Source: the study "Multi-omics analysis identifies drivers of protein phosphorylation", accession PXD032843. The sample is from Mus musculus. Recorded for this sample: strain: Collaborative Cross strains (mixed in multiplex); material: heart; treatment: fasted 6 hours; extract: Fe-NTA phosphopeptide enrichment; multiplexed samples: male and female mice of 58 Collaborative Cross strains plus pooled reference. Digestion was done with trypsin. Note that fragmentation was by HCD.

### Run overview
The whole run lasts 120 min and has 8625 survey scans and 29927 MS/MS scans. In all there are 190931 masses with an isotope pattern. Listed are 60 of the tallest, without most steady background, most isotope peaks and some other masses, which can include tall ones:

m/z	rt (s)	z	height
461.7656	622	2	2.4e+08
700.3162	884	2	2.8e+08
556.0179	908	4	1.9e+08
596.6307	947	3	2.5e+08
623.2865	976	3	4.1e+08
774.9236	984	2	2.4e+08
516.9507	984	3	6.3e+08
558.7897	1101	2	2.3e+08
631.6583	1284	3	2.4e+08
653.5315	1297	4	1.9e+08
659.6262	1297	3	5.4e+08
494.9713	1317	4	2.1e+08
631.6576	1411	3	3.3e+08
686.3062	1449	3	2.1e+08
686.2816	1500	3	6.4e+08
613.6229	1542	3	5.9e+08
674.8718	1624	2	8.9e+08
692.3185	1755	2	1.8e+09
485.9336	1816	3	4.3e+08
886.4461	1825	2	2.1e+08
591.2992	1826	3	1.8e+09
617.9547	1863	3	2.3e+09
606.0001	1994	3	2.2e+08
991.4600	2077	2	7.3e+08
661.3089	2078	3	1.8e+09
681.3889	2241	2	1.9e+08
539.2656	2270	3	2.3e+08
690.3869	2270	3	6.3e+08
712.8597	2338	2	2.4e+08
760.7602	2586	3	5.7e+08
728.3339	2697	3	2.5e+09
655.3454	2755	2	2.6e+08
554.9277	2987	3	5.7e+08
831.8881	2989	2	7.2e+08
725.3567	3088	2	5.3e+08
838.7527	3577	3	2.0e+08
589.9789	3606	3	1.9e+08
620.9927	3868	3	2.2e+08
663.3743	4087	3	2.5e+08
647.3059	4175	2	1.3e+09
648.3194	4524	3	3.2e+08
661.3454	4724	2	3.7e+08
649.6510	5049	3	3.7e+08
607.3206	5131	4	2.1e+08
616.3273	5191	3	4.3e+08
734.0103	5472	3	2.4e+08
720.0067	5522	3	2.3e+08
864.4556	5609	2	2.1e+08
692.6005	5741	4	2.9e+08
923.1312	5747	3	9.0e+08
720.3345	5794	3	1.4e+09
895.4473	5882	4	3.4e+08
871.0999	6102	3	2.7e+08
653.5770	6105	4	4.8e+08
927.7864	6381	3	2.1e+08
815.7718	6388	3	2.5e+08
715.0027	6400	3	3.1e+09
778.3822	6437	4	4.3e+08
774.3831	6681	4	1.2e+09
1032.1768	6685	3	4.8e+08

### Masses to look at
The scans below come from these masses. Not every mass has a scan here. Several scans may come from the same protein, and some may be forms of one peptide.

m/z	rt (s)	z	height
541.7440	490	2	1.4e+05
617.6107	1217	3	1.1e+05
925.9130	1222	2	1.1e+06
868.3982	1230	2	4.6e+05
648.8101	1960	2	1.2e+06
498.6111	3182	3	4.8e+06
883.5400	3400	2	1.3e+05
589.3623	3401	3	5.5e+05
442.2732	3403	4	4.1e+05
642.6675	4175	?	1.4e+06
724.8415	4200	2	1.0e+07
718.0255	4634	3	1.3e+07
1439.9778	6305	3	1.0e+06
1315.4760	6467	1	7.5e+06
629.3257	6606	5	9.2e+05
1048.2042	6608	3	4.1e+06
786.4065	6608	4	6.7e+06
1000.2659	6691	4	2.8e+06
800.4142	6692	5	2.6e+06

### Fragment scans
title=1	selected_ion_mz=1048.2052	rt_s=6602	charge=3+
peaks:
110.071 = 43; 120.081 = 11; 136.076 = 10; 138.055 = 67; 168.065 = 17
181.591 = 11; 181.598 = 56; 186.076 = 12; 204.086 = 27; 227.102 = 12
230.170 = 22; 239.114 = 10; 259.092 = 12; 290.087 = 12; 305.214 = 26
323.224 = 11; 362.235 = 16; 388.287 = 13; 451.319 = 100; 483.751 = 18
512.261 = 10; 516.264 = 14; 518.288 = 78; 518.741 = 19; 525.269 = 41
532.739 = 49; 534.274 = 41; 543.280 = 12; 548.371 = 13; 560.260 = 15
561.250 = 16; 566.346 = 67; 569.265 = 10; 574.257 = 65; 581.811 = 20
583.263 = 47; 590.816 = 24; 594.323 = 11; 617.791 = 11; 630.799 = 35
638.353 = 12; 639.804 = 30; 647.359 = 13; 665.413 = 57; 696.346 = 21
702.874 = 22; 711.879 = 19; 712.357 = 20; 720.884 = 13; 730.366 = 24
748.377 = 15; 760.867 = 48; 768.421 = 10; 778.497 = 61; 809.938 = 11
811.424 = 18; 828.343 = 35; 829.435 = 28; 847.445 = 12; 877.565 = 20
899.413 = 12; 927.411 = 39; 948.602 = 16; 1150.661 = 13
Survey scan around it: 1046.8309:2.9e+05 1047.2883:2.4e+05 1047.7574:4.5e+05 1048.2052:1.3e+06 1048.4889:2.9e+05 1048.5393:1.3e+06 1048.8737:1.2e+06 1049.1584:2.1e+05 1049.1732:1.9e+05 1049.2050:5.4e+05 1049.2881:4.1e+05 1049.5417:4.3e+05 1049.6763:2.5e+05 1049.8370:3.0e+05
Candidate peptides: {"[TMTpro]-GSS[Phospho]PDVHTLLEITEESDAVLVDK[TMTpro]": 0.85, "[TMTpro]-GS[Phospho]SPDVHTLLEITEESDAVLVDK[TMTpro]": 0.10}
Too few site-determining ions to place the modification firmly.
Peak identities, taking the likeliest candidate: Imm-H (110.071), internal-HT (239.114), internal-EE (259.092), intact tag (305.214), b1 (362.235), y1 (451.319), b7-98^2 (483.751), b3-98 (518.288), b7^2 (532.739), b8-98^2 (534.274), y2 (566.346), b8-18^2 (574.257), b8^2 (583.263), b9-98^2 (590.816), b9-18^2 (630.799), b9^2 (639.804), b10-98^2 (647.359), y3 (665.413), b10^2 (696.346), b11-98^2 (711.879), b5-98 (730.366), b11^2 (760.867), b12-98^2 (768.421), y4 (778.497), b5 (828.343), b6-98 (829.435), y5 (877.565), a6 (899.413), b6 (927.411), y6 (948.602), y8 (1150.661)

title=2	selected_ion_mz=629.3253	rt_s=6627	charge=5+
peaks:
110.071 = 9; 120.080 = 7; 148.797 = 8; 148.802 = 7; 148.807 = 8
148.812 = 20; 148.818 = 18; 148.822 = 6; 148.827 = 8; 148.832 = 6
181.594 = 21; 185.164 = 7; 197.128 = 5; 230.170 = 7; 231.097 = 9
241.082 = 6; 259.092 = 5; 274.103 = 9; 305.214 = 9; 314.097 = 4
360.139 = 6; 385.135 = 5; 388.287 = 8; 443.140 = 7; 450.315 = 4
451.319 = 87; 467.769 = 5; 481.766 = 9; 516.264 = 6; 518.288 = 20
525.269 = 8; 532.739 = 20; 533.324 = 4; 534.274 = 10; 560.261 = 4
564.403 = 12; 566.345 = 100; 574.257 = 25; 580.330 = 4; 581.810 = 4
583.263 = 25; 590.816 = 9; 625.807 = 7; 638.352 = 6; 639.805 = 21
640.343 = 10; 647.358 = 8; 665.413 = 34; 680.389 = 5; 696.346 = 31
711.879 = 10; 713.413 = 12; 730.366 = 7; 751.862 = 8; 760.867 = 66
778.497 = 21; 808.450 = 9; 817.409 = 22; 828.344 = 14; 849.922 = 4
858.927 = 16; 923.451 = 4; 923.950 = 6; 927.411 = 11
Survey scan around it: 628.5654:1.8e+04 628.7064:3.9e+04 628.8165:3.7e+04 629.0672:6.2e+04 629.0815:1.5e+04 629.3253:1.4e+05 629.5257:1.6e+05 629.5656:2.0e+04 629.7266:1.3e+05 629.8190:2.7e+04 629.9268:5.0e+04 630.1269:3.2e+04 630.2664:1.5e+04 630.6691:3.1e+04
Same neutral mass as scan 1, at another charge and at about the same time. The peaks in common include scan 1's b8^2, b9^2, b10^2, b11^2, y1, y2, y3 and y4.
Candidate peptides: {"[TMTpro]-GSS[Phospho]PDVHTLLEITEESDAVLVDK[TMTpro]": 0.85, "[TMTpro]-GS[Phospho]SPDVHTLLEITEESDAVLVDK[TMTpro]": 0.15}
Too few site-determining ions to place the modification firmly.
Peak identities, taking the likeliest candidate: Imm-H (110.071), internal-TE (231.097), internal-EE-18 (241.082), internal-EE (259.092), internal-SDA (274.103), intact tag (305.214), internal-TEE (360.139), y1 (451.319), b3-98 (518.288), b7^2 (532.739), b8-98^2 (534.274), y2 (566.345), b8-18^2 (574.257), b8^2 (583.263), b9-98^2 (590.816), b9^2 (639.805), b10-98^2 (647.358), y3 (665.413), b10^2 (696.346), b11-98^2 (711.879), b5-98 (730.366), b11-18^2 (751.862), b11^2 (760.867), y4 (778.497), b12^2 (817.409), b5 (828.344), b13-18^2 (858.927), b14-18^2 (923.451), b14-18^2 iso1 (923.950), b6 (927.411)

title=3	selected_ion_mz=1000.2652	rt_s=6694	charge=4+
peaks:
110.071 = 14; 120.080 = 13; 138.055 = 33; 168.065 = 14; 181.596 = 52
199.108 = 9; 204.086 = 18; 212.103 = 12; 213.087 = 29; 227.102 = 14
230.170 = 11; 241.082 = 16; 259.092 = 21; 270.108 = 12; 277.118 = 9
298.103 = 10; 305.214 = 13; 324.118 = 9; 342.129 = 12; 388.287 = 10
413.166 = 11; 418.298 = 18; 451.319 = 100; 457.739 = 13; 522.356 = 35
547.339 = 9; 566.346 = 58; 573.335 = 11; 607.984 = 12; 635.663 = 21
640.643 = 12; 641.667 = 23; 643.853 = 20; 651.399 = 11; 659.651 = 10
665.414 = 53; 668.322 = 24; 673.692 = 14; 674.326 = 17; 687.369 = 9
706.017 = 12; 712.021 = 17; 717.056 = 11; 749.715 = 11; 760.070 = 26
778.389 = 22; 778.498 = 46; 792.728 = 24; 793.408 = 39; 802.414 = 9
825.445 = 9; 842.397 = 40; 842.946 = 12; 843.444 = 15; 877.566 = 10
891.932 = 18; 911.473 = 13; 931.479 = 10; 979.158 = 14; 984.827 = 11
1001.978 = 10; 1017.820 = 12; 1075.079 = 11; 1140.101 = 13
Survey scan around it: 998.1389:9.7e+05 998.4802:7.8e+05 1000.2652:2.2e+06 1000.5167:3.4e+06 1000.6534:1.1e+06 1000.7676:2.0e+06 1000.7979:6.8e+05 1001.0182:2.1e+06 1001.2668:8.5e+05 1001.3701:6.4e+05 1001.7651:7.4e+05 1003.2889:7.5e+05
Relative to scan 1, this peptide measures about 855.44 Da heavier. The peaks in common include scan 1's y1, y2, y3, y4 and y5.
Candidate peptides: {"[TMTpro]-GEATDLLRGS[Phospho]SPDVHTLLEITEESDAVLVDK[TMTpro]": 0.60, "[TMTpro]-GEATDLLRGSS[Phospho]PDVHTLLEITEESDAVLVDK[TMTpro]": 0.30, "[TMTpro]-GEAT[Phospho]DLLRGSSPDVHTLLEITEESDAVLVDK[TMTpro]": 0.05}
Too few site-determining ions to place the modification firmly.
Peak identities, taking the likeliest candidate: Imm-H (110.071), internal-PD (213.087), internal-EE-18 (241.082), internal-EE (259.092), intact tag (305.214), y1 (451.319), y2 (566.346), b15^3 (640.643), b10-98^2 (643.853), y3 (665.414), b16^3 (674.326), b11-98^2 (687.369), b17^3 (712.021), b18^3 (749.715), b5 (778.389), y4 (778.498), b19^3 (792.728), b13-98^2 (793.408), b13^2 (842.397), b14-98^2 (842.946), b14-98^2 iso1 (843.444), y5 (877.566), b14^2 (891.932), b15-98^2 (911.473), b16-18^2 (1001.978), b18-98^2 (1075.079)

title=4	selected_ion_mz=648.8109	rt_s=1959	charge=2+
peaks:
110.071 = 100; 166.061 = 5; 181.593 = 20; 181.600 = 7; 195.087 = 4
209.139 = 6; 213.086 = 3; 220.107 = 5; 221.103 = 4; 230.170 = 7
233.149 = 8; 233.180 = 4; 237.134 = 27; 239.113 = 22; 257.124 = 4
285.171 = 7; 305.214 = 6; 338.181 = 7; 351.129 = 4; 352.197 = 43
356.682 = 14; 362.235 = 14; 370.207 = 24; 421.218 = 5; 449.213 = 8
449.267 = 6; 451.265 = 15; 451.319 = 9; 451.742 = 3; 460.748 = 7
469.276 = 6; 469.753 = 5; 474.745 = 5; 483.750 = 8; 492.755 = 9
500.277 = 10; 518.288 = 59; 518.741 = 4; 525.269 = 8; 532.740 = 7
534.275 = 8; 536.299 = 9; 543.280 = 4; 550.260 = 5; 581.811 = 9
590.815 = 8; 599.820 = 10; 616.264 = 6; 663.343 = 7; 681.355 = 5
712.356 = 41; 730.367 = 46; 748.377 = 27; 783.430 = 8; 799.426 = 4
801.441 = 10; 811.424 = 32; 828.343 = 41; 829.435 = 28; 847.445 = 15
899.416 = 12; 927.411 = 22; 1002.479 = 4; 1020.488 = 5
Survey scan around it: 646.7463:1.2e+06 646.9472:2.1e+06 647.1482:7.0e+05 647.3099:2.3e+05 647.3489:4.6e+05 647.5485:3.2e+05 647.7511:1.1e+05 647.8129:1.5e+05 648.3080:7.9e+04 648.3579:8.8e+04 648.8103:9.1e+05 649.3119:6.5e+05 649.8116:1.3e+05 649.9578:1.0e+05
Relative to scan 2, the neutral mass is about 1845.98 Da lighter. Shared peaks include that scan's b5, b6 and b7^2.
Candidate peptides: {"[TMTpro]-GSS[Phospho]PDVHTL": 0.99}
Peak identities: Imm-H (110.071), internal-VH-28 (209.139), internal-PD (213.086), internal-HT-18 (221.103), y2 (233.149), internal-VH (237.134), internal-HT (239.113), intact tag (305.214), internal-VHT (338.181), y3-18 (352.197), b1 (362.235), y3 (370.207), internal-PDVH (449.213), b2 (449.267), y4-18 (451.265), y4 (469.276), b7-98^2 (483.750), b3-98 (518.288), b7^2 (532.740), b8-98^2 (534.275), internal-PDVHT (550.260), p-98^2 (599.820), b3 (616.264), y6-18 (663.343), y6 (681.355), b5-98 (730.367), b5 (828.343), b6-98 (829.435), a6 (899.416), b6 (927.411)

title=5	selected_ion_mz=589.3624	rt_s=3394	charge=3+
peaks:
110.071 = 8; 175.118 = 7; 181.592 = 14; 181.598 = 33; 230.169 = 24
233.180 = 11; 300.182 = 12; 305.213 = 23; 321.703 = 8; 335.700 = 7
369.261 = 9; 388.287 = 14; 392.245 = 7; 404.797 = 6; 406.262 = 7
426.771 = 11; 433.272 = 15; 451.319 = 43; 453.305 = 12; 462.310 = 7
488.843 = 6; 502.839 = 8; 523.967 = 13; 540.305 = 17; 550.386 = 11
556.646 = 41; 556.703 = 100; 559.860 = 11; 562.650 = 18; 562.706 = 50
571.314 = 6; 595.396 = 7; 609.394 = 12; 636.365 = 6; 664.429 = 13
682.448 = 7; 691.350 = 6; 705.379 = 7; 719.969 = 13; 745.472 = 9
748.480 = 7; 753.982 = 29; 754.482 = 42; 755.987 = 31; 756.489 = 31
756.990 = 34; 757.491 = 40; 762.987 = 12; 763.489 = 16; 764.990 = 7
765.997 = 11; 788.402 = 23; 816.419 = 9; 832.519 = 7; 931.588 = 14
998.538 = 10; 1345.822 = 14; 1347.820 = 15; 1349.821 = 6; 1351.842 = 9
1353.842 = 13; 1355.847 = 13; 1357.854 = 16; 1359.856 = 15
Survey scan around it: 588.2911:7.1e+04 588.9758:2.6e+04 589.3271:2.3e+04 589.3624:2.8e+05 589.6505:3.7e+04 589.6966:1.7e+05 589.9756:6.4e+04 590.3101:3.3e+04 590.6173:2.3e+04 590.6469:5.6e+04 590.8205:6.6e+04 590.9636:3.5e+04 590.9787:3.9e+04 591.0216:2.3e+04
Candidate peptides: {"[TMTpro]-K[TMTpro]VS[Phospho]VNVK[TMTpro]": 0.99}
Peak identities: intact tag (305.213), b1^2 (369.261), y1 (451.319), b3-98^2 (453.305), b4-98^2 (502.839), y2 (550.386), p-98^3 (556.703), b5-98^2 (559.860), b6-98^2 (609.394), y3 (664.429), y5-98 (832.519), y6-98 (931.588)

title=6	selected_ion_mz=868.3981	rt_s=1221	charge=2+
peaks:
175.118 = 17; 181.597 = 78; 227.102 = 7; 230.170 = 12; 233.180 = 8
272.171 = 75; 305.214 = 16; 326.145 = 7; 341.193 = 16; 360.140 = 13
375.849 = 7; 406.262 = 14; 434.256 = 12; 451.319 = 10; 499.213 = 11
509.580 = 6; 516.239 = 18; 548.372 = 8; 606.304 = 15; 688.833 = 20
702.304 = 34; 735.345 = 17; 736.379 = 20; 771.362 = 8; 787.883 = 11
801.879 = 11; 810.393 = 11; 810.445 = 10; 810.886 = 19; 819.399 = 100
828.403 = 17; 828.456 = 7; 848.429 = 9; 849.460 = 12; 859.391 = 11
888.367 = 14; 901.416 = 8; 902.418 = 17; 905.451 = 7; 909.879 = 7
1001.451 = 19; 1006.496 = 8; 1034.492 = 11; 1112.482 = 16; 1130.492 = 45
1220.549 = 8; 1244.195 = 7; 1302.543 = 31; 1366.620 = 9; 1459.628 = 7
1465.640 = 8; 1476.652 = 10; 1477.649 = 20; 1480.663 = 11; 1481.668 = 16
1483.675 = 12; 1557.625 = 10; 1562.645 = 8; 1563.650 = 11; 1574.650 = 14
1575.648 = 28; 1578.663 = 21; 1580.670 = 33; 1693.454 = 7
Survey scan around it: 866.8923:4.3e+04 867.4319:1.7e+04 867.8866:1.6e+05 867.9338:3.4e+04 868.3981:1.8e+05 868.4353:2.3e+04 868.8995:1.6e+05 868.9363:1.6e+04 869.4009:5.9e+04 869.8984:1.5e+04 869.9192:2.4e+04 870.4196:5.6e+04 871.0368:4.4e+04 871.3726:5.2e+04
Candidate peptides: {"[TMTpro]-EGDELGEGERPED": 0.99}
Peak identities: intact tag (305.214), y3 (360.140), a1 (406.262), b1 (434.256), y4-17 (499.213), y4 (516.239), b3 (606.304), b10^2 (688.833), y6 (702.304), b4 (735.345), b12^2 (801.879), b5 (848.429), p-18^2 (859.391), y8 (888.367), b6 (905.451), y9 (1001.451), a7 (1006.496), b7 (1034.492), y10-18 (1112.482), y10 (1130.492), b9 (1220.549), y12 (1302.543)

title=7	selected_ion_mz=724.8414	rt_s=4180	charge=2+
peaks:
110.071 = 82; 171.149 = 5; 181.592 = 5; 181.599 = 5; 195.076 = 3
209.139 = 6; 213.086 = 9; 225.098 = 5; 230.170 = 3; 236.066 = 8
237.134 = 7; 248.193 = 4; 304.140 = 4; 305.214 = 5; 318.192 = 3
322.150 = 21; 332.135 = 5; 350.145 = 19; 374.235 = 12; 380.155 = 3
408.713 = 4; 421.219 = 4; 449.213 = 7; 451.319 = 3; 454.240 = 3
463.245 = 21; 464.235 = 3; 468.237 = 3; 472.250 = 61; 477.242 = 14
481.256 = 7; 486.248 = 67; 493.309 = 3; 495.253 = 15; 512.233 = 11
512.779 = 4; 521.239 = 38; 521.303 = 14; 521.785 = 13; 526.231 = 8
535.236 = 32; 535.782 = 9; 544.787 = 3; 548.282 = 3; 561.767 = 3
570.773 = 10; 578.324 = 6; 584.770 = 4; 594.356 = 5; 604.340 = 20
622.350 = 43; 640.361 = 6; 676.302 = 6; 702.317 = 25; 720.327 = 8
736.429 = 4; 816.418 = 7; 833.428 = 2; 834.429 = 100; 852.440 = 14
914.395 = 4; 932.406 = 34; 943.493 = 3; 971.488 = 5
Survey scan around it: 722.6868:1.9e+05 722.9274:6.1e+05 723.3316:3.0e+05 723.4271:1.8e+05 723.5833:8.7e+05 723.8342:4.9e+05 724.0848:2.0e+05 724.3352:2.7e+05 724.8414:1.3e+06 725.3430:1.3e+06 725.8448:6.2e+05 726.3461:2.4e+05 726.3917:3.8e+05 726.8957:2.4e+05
Candidate peptides: {"[TMTpro]-S[Phospho]FTPDHVVY": 0.95}
Peak identities: Imm-H (110.071), internal-HV-28 (209.139), internal-PD (213.086), internal-HV (237.134), intact tag (305.214), internal-PDH (350.145), internal-PDHV (449.213), b6-98^2 (486.248), b2-98 (521.303), b6-18^2 (526.231), b6^2 (535.236), b7-98^2 (535.782), internal-PDHVV (548.282), b7^2 (584.770), b3-98 (622.350), b3-18 (702.317), b3 (720.327), b5-98 (834.429), b5-18 (914.395), b5 (932.406), b6-98 (971.488)

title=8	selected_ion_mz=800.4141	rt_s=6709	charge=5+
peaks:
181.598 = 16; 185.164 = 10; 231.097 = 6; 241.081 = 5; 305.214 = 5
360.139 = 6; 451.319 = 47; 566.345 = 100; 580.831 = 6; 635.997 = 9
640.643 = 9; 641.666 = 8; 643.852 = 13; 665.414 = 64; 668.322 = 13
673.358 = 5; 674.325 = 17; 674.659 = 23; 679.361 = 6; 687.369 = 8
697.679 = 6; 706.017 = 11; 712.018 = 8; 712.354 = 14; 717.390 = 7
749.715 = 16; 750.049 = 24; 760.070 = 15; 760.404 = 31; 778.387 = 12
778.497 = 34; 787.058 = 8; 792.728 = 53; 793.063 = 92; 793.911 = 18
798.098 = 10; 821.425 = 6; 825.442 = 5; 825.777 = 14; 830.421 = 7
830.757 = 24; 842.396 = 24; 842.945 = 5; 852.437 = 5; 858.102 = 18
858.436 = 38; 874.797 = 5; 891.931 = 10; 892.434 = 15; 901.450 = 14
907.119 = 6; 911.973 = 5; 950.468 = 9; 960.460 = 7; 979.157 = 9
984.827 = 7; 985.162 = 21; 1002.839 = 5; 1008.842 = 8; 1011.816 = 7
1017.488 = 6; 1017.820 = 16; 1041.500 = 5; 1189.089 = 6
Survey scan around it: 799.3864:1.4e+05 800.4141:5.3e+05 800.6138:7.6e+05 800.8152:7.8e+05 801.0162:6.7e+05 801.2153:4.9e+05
Relative to scan 1, this peptide measures about 855.44 Da heavier. Recurring here: that scan's y1, y2, y3 and y4. Moved by the same mass, divided by the ion's charge: that scan's b7^2 to 960.460 (b15^2 here).
Candidate peptides: {"[TMTpro]-GEATDLLRGS[Phospho]SPDVHTLLEITEESDAVLVDK[TMTpro]": 0.70, "[TMTpro]-GEATDLLRGSS[Phospho]PDVHTLLEITEESDAVLVDK[TMTpro]": 0.25}
Too few site-determining ions to place the modification firmly.
Peak identities, taking the likeliest candidate: internal-TE (231.097), intact tag (305.214), internal-TEE (360.139), y1 (451.319), y2 (566.345), b8^2 (580.831), b15^3 (640.643), b10-98^2 (643.852), y3 (665.414), b16^3 (674.325), b16^3 iso1 (674.659), b11-98^2 (687.369), b17^3 (712.018), b17^3 iso1 (712.354), b18^3 (749.715), b18^3 iso1 (750.049), b5 (778.387), y4 (778.497), b19^3 (792.728), b19^3 iso1 (793.063), b20^3 (830.421), b13^2 (842.396), b14-98^2 (842.945), b14^2 (891.931), b14^2 iso1 (892.434), b22^3 (907.119), b15^2 (960.460), b25^3 (1017.488), b25^3 iso1 (1017.820)

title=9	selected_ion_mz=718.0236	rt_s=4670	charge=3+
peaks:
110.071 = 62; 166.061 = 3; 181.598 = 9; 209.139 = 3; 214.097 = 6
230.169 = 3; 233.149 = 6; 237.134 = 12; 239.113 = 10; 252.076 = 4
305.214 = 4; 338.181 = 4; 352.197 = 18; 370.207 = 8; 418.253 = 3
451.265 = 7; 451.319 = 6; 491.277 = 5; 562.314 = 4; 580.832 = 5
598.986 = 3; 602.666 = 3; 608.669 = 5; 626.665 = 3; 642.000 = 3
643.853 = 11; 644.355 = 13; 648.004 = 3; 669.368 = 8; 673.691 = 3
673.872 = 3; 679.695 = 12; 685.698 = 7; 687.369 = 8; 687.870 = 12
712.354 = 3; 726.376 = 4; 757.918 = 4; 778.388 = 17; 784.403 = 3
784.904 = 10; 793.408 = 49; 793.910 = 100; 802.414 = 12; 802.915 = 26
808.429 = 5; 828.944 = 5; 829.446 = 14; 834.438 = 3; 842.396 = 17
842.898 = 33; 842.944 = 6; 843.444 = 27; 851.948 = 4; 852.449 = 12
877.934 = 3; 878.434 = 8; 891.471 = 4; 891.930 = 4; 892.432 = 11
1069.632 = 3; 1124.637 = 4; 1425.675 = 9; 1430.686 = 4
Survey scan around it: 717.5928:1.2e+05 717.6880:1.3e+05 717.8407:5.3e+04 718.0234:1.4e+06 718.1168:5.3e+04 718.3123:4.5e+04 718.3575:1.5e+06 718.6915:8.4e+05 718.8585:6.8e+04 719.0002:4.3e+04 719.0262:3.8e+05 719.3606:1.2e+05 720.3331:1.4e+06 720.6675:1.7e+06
Candidate peptides: {"[TMTpro]-GEATDLLRGS[Phospho]SPDVHTL": 0.70, "[TMTpro]-GEATDLLRGSS[Phospho]PDVHTL": 0.30}
Too few site-determining ions to place the modification firmly.
Peak identities, taking the likeliest candidate: Imm-H (110.071), y2 (233.149), intact tag (305.214), internal-VHT (338.181), y3-18 (352.197), y3 (370.207), y4-18 (451.265), b2 (491.277), b3 (562.314), b8^2 (580.832), b10-98^2 (643.853), b10-98^2 iso1 (644.355), b11-98^2 (687.369), b11-98^2 iso1 (687.870), p-17^3 (712.354), b5 (778.388), b13-98^2 (793.408), b13^2 (842.396), b13^2 iso1 (842.898), b14-98^2 (842.944), b6 (891.471), b14^2 (891.930)

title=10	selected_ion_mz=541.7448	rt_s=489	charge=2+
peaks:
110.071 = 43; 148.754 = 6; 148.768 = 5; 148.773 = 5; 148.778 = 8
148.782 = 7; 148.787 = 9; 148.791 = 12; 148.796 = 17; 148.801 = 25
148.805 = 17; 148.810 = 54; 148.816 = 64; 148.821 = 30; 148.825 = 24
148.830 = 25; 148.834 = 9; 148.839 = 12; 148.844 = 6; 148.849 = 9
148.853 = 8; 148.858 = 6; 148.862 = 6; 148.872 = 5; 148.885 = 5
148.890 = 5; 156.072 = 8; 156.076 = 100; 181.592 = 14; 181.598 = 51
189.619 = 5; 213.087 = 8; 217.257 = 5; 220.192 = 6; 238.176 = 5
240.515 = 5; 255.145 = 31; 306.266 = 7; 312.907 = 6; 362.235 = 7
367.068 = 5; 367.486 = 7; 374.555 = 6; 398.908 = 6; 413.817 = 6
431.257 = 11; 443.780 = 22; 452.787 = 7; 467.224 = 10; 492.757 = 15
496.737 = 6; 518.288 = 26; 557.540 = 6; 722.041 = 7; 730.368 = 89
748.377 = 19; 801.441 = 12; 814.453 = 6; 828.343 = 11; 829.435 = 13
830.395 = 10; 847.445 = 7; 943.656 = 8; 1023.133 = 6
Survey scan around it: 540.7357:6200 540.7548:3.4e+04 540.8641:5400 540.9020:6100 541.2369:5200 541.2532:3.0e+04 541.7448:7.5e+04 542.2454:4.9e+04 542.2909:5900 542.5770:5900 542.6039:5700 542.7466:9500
Compared with scan 4, the neutral mass is about 214.13 Da lighter. Shared peaks include that scan's b1 and b5. Moved by the same mass: scan 4's y3 to 156.076 (y1 here), y4 to 255.145 (y2 here), y6 to 467.224 (y4 here).
Candidate peptides: {"[TMTpro]-GS[Phospho]SPDVH": 0.65, "[TMTpro]-GSS[Phospho]PDVH": 0.35}
Too few site-determining ions to place the modification firmly.
Peak identities, taking the likeliest candidate: Imm-H (110.071), y1 (156.076), y2 (255.145), b1 (362.235), b2-98 (431.257), y4 (467.224), p-98^2 (492.757), b3-98 (518.288), b5-98 (730.368), b5 (828.343), b6-98 (829.435)

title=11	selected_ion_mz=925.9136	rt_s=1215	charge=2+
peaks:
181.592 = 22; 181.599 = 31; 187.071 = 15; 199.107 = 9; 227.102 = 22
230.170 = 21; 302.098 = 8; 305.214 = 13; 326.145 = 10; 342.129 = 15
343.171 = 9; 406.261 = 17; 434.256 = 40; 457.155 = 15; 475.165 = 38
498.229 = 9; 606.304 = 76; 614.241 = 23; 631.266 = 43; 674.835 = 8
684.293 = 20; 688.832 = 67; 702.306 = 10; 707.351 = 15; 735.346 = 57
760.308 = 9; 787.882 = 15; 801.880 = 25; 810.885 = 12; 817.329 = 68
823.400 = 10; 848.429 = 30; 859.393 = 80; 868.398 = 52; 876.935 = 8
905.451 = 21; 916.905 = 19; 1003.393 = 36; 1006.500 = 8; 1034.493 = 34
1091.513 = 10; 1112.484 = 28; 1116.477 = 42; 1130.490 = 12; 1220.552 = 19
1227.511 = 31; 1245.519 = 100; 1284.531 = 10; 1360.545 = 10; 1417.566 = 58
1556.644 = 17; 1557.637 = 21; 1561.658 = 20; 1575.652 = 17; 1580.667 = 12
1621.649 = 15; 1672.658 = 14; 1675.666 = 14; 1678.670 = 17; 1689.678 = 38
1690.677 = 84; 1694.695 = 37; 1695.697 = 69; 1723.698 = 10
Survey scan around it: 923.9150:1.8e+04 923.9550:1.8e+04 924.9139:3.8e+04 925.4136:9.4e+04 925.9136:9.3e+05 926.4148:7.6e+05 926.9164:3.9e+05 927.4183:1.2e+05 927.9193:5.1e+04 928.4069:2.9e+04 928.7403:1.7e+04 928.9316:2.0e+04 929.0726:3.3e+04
Against scan 6, the neutral mass is about 115.03 Da heavier. The peaks in common include that scan's b3, b4, b5, b6, b7, b9, b10^2 and b12^2. Shifted by that mass: scan 6's y3 to 475.165 (y4 here), y4 to 631.266 (y5 here), y6 to 817.329 (y7 here), y8 to 1003.393 (y9 here), y9 to 1116.477 (y10 here).
Candidate peptides: {"[TMTpro]-EGDELGEGERPEDD": 0.99}
Peak identities: internal-GE (187.071), internal-PE-28 (199.107), internal-PE (227.102), internal-GDE (302.098), intact tag (305.214), internal-PED (342.129), internal-GER (343.171), a1 (406.261), b1 (434.256), y4-18 (457.155), y4 (475.165), internal-RPED (498.229), b3 (606.304), y5-17 (614.241), y5 (631.266), b10^2 (688.832), a4 (707.351), b4 (735.346), y6 (760.308), b12^2 (801.880), y7 (817.329), b5 (848.429), b13^2 (859.393), b6 (905.451), p-18^2 (916.905), y9 (1003.393), a7 (1006.500), b7 (1034.493), b8 (1091.513), y10 (1116.477), b9 (1220.552), y11-18 (1227.511), y11 (1245.519), y12 (1360.545), y13 (1417.566)

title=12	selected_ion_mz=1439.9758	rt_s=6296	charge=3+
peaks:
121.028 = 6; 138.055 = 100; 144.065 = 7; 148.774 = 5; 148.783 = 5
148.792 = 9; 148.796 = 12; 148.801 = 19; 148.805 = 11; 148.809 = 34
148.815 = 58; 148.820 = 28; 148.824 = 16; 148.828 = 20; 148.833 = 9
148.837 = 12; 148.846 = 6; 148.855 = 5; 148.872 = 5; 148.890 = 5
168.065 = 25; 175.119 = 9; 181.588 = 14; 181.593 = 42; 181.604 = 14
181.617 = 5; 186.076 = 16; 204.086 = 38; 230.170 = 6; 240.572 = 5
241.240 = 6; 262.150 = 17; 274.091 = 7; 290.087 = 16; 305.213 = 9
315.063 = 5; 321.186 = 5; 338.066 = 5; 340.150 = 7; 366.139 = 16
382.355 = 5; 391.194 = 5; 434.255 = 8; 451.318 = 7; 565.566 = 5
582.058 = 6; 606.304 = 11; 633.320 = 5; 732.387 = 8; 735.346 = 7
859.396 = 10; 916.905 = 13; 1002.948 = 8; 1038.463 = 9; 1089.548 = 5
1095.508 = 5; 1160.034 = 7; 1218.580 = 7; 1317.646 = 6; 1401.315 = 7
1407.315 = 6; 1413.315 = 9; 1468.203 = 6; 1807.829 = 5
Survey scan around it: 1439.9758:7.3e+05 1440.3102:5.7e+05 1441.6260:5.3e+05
Candidate peptides: {"[TMTpro]-EGDELGEGERPEDDTAAIELSS[Phospho]DEAVEVEEVIEESR with an M+1 precursor": 0.45, "[TMTpro]-EGDELGEGERPEDDTAAIELS[Phospho]SDEAVEVEEVIEESR with an M+1 precursor": 0.40}
Too few site-determining ions to place the modification firmly.
Peak identities, taking the likeliest candidate: y1 (175.119), y2 (262.150), intact tag (305.213), y3 (391.194), b1 (434.255), b3 (606.304), y5 (633.320), y6 (732.387), b4 (735.346), b13^2 (859.396), b14^2 (916.905), b16^2 (1002.948), b17^2 (1038.463), y9 (1089.548), y10 (1218.580), y11 (1317.646)

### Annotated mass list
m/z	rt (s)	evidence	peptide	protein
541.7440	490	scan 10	[TMTpro]-GS[Phospho]SPDVH (site uncertain)	Cavin1
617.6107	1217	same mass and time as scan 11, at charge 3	[TMTpro]-EGDELGEGERPEDD	Cavin1
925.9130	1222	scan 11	[TMTpro]-EGDELGEGERPEDD	Cavin1
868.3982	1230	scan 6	[TMTpro]-EGDELGEGERPED	Cavin1
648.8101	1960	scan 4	[TMTpro]-GSS[Phospho]PDVHTL	Cavin1
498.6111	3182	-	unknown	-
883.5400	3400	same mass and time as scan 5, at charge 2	[TMTpro]-K[TMTpro]VS[Phospho]VNVK[TMTpro]	Cavin1
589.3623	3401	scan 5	[TMTpro]-K[TMTpro]VS[Phospho]VNVK[TMTpro]	Cavin1
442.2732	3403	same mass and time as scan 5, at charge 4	[TMTpro]-K[TMTpro]VS[Phospho]VNVK[TMTpro]	Cavin1
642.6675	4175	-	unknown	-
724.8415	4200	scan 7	[TMTpro]-S[Phospho]FTPDHVVY	Cavin1
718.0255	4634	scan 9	[TMTpro]-GEATDLLRGS[Phospho]SPDVHTL (site uncertain)	Cavin1
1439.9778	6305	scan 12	[TMTpro]-EGDELGEGERPEDDTAAIELSS[Phospho]DEAVEVEEVIEESR with an M+1 precursor (site uncertain)	Cavin1
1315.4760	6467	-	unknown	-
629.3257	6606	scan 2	[TMTpro]-GSS[Phospho]PDVHTLLEITEESDAVLVDK[TMTpro] (site uncertain)	Cavin1
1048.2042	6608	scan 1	[TMTpro]-GSS[Phospho]PDVHTLLEITEESDAVLVDK[TMTpro] (site uncertain)	Cavin1
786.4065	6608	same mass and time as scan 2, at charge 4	[TMTpro]-GSS[Phospho]PDVHTLLEITEESDAVLVDK[TMTpro] (site uncertain)	Cavin1
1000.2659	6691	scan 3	[TMTpro]-GEATDLLRGS[Phospho]SPDVHTLLEITEESDAVLVDK[TMTpro] (site uncertain)	Cavin1
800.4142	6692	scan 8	[TMTpro]-GEATDLLRGS[Phospho]SPDVHTLLEITEESDAVLVDK[TMTpro] (site uncertain)	Cavin1

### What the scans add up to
- Scans 1, 2, 3, 4, 5, 6, 7, 8, 9, 10, 11 and 12: 10 peptides of Caveolae-associated protein 1 (Cavin1, O54724). These scans cover residues 118-124, 184-219, 302-310 and 358-388 of its 392 residues.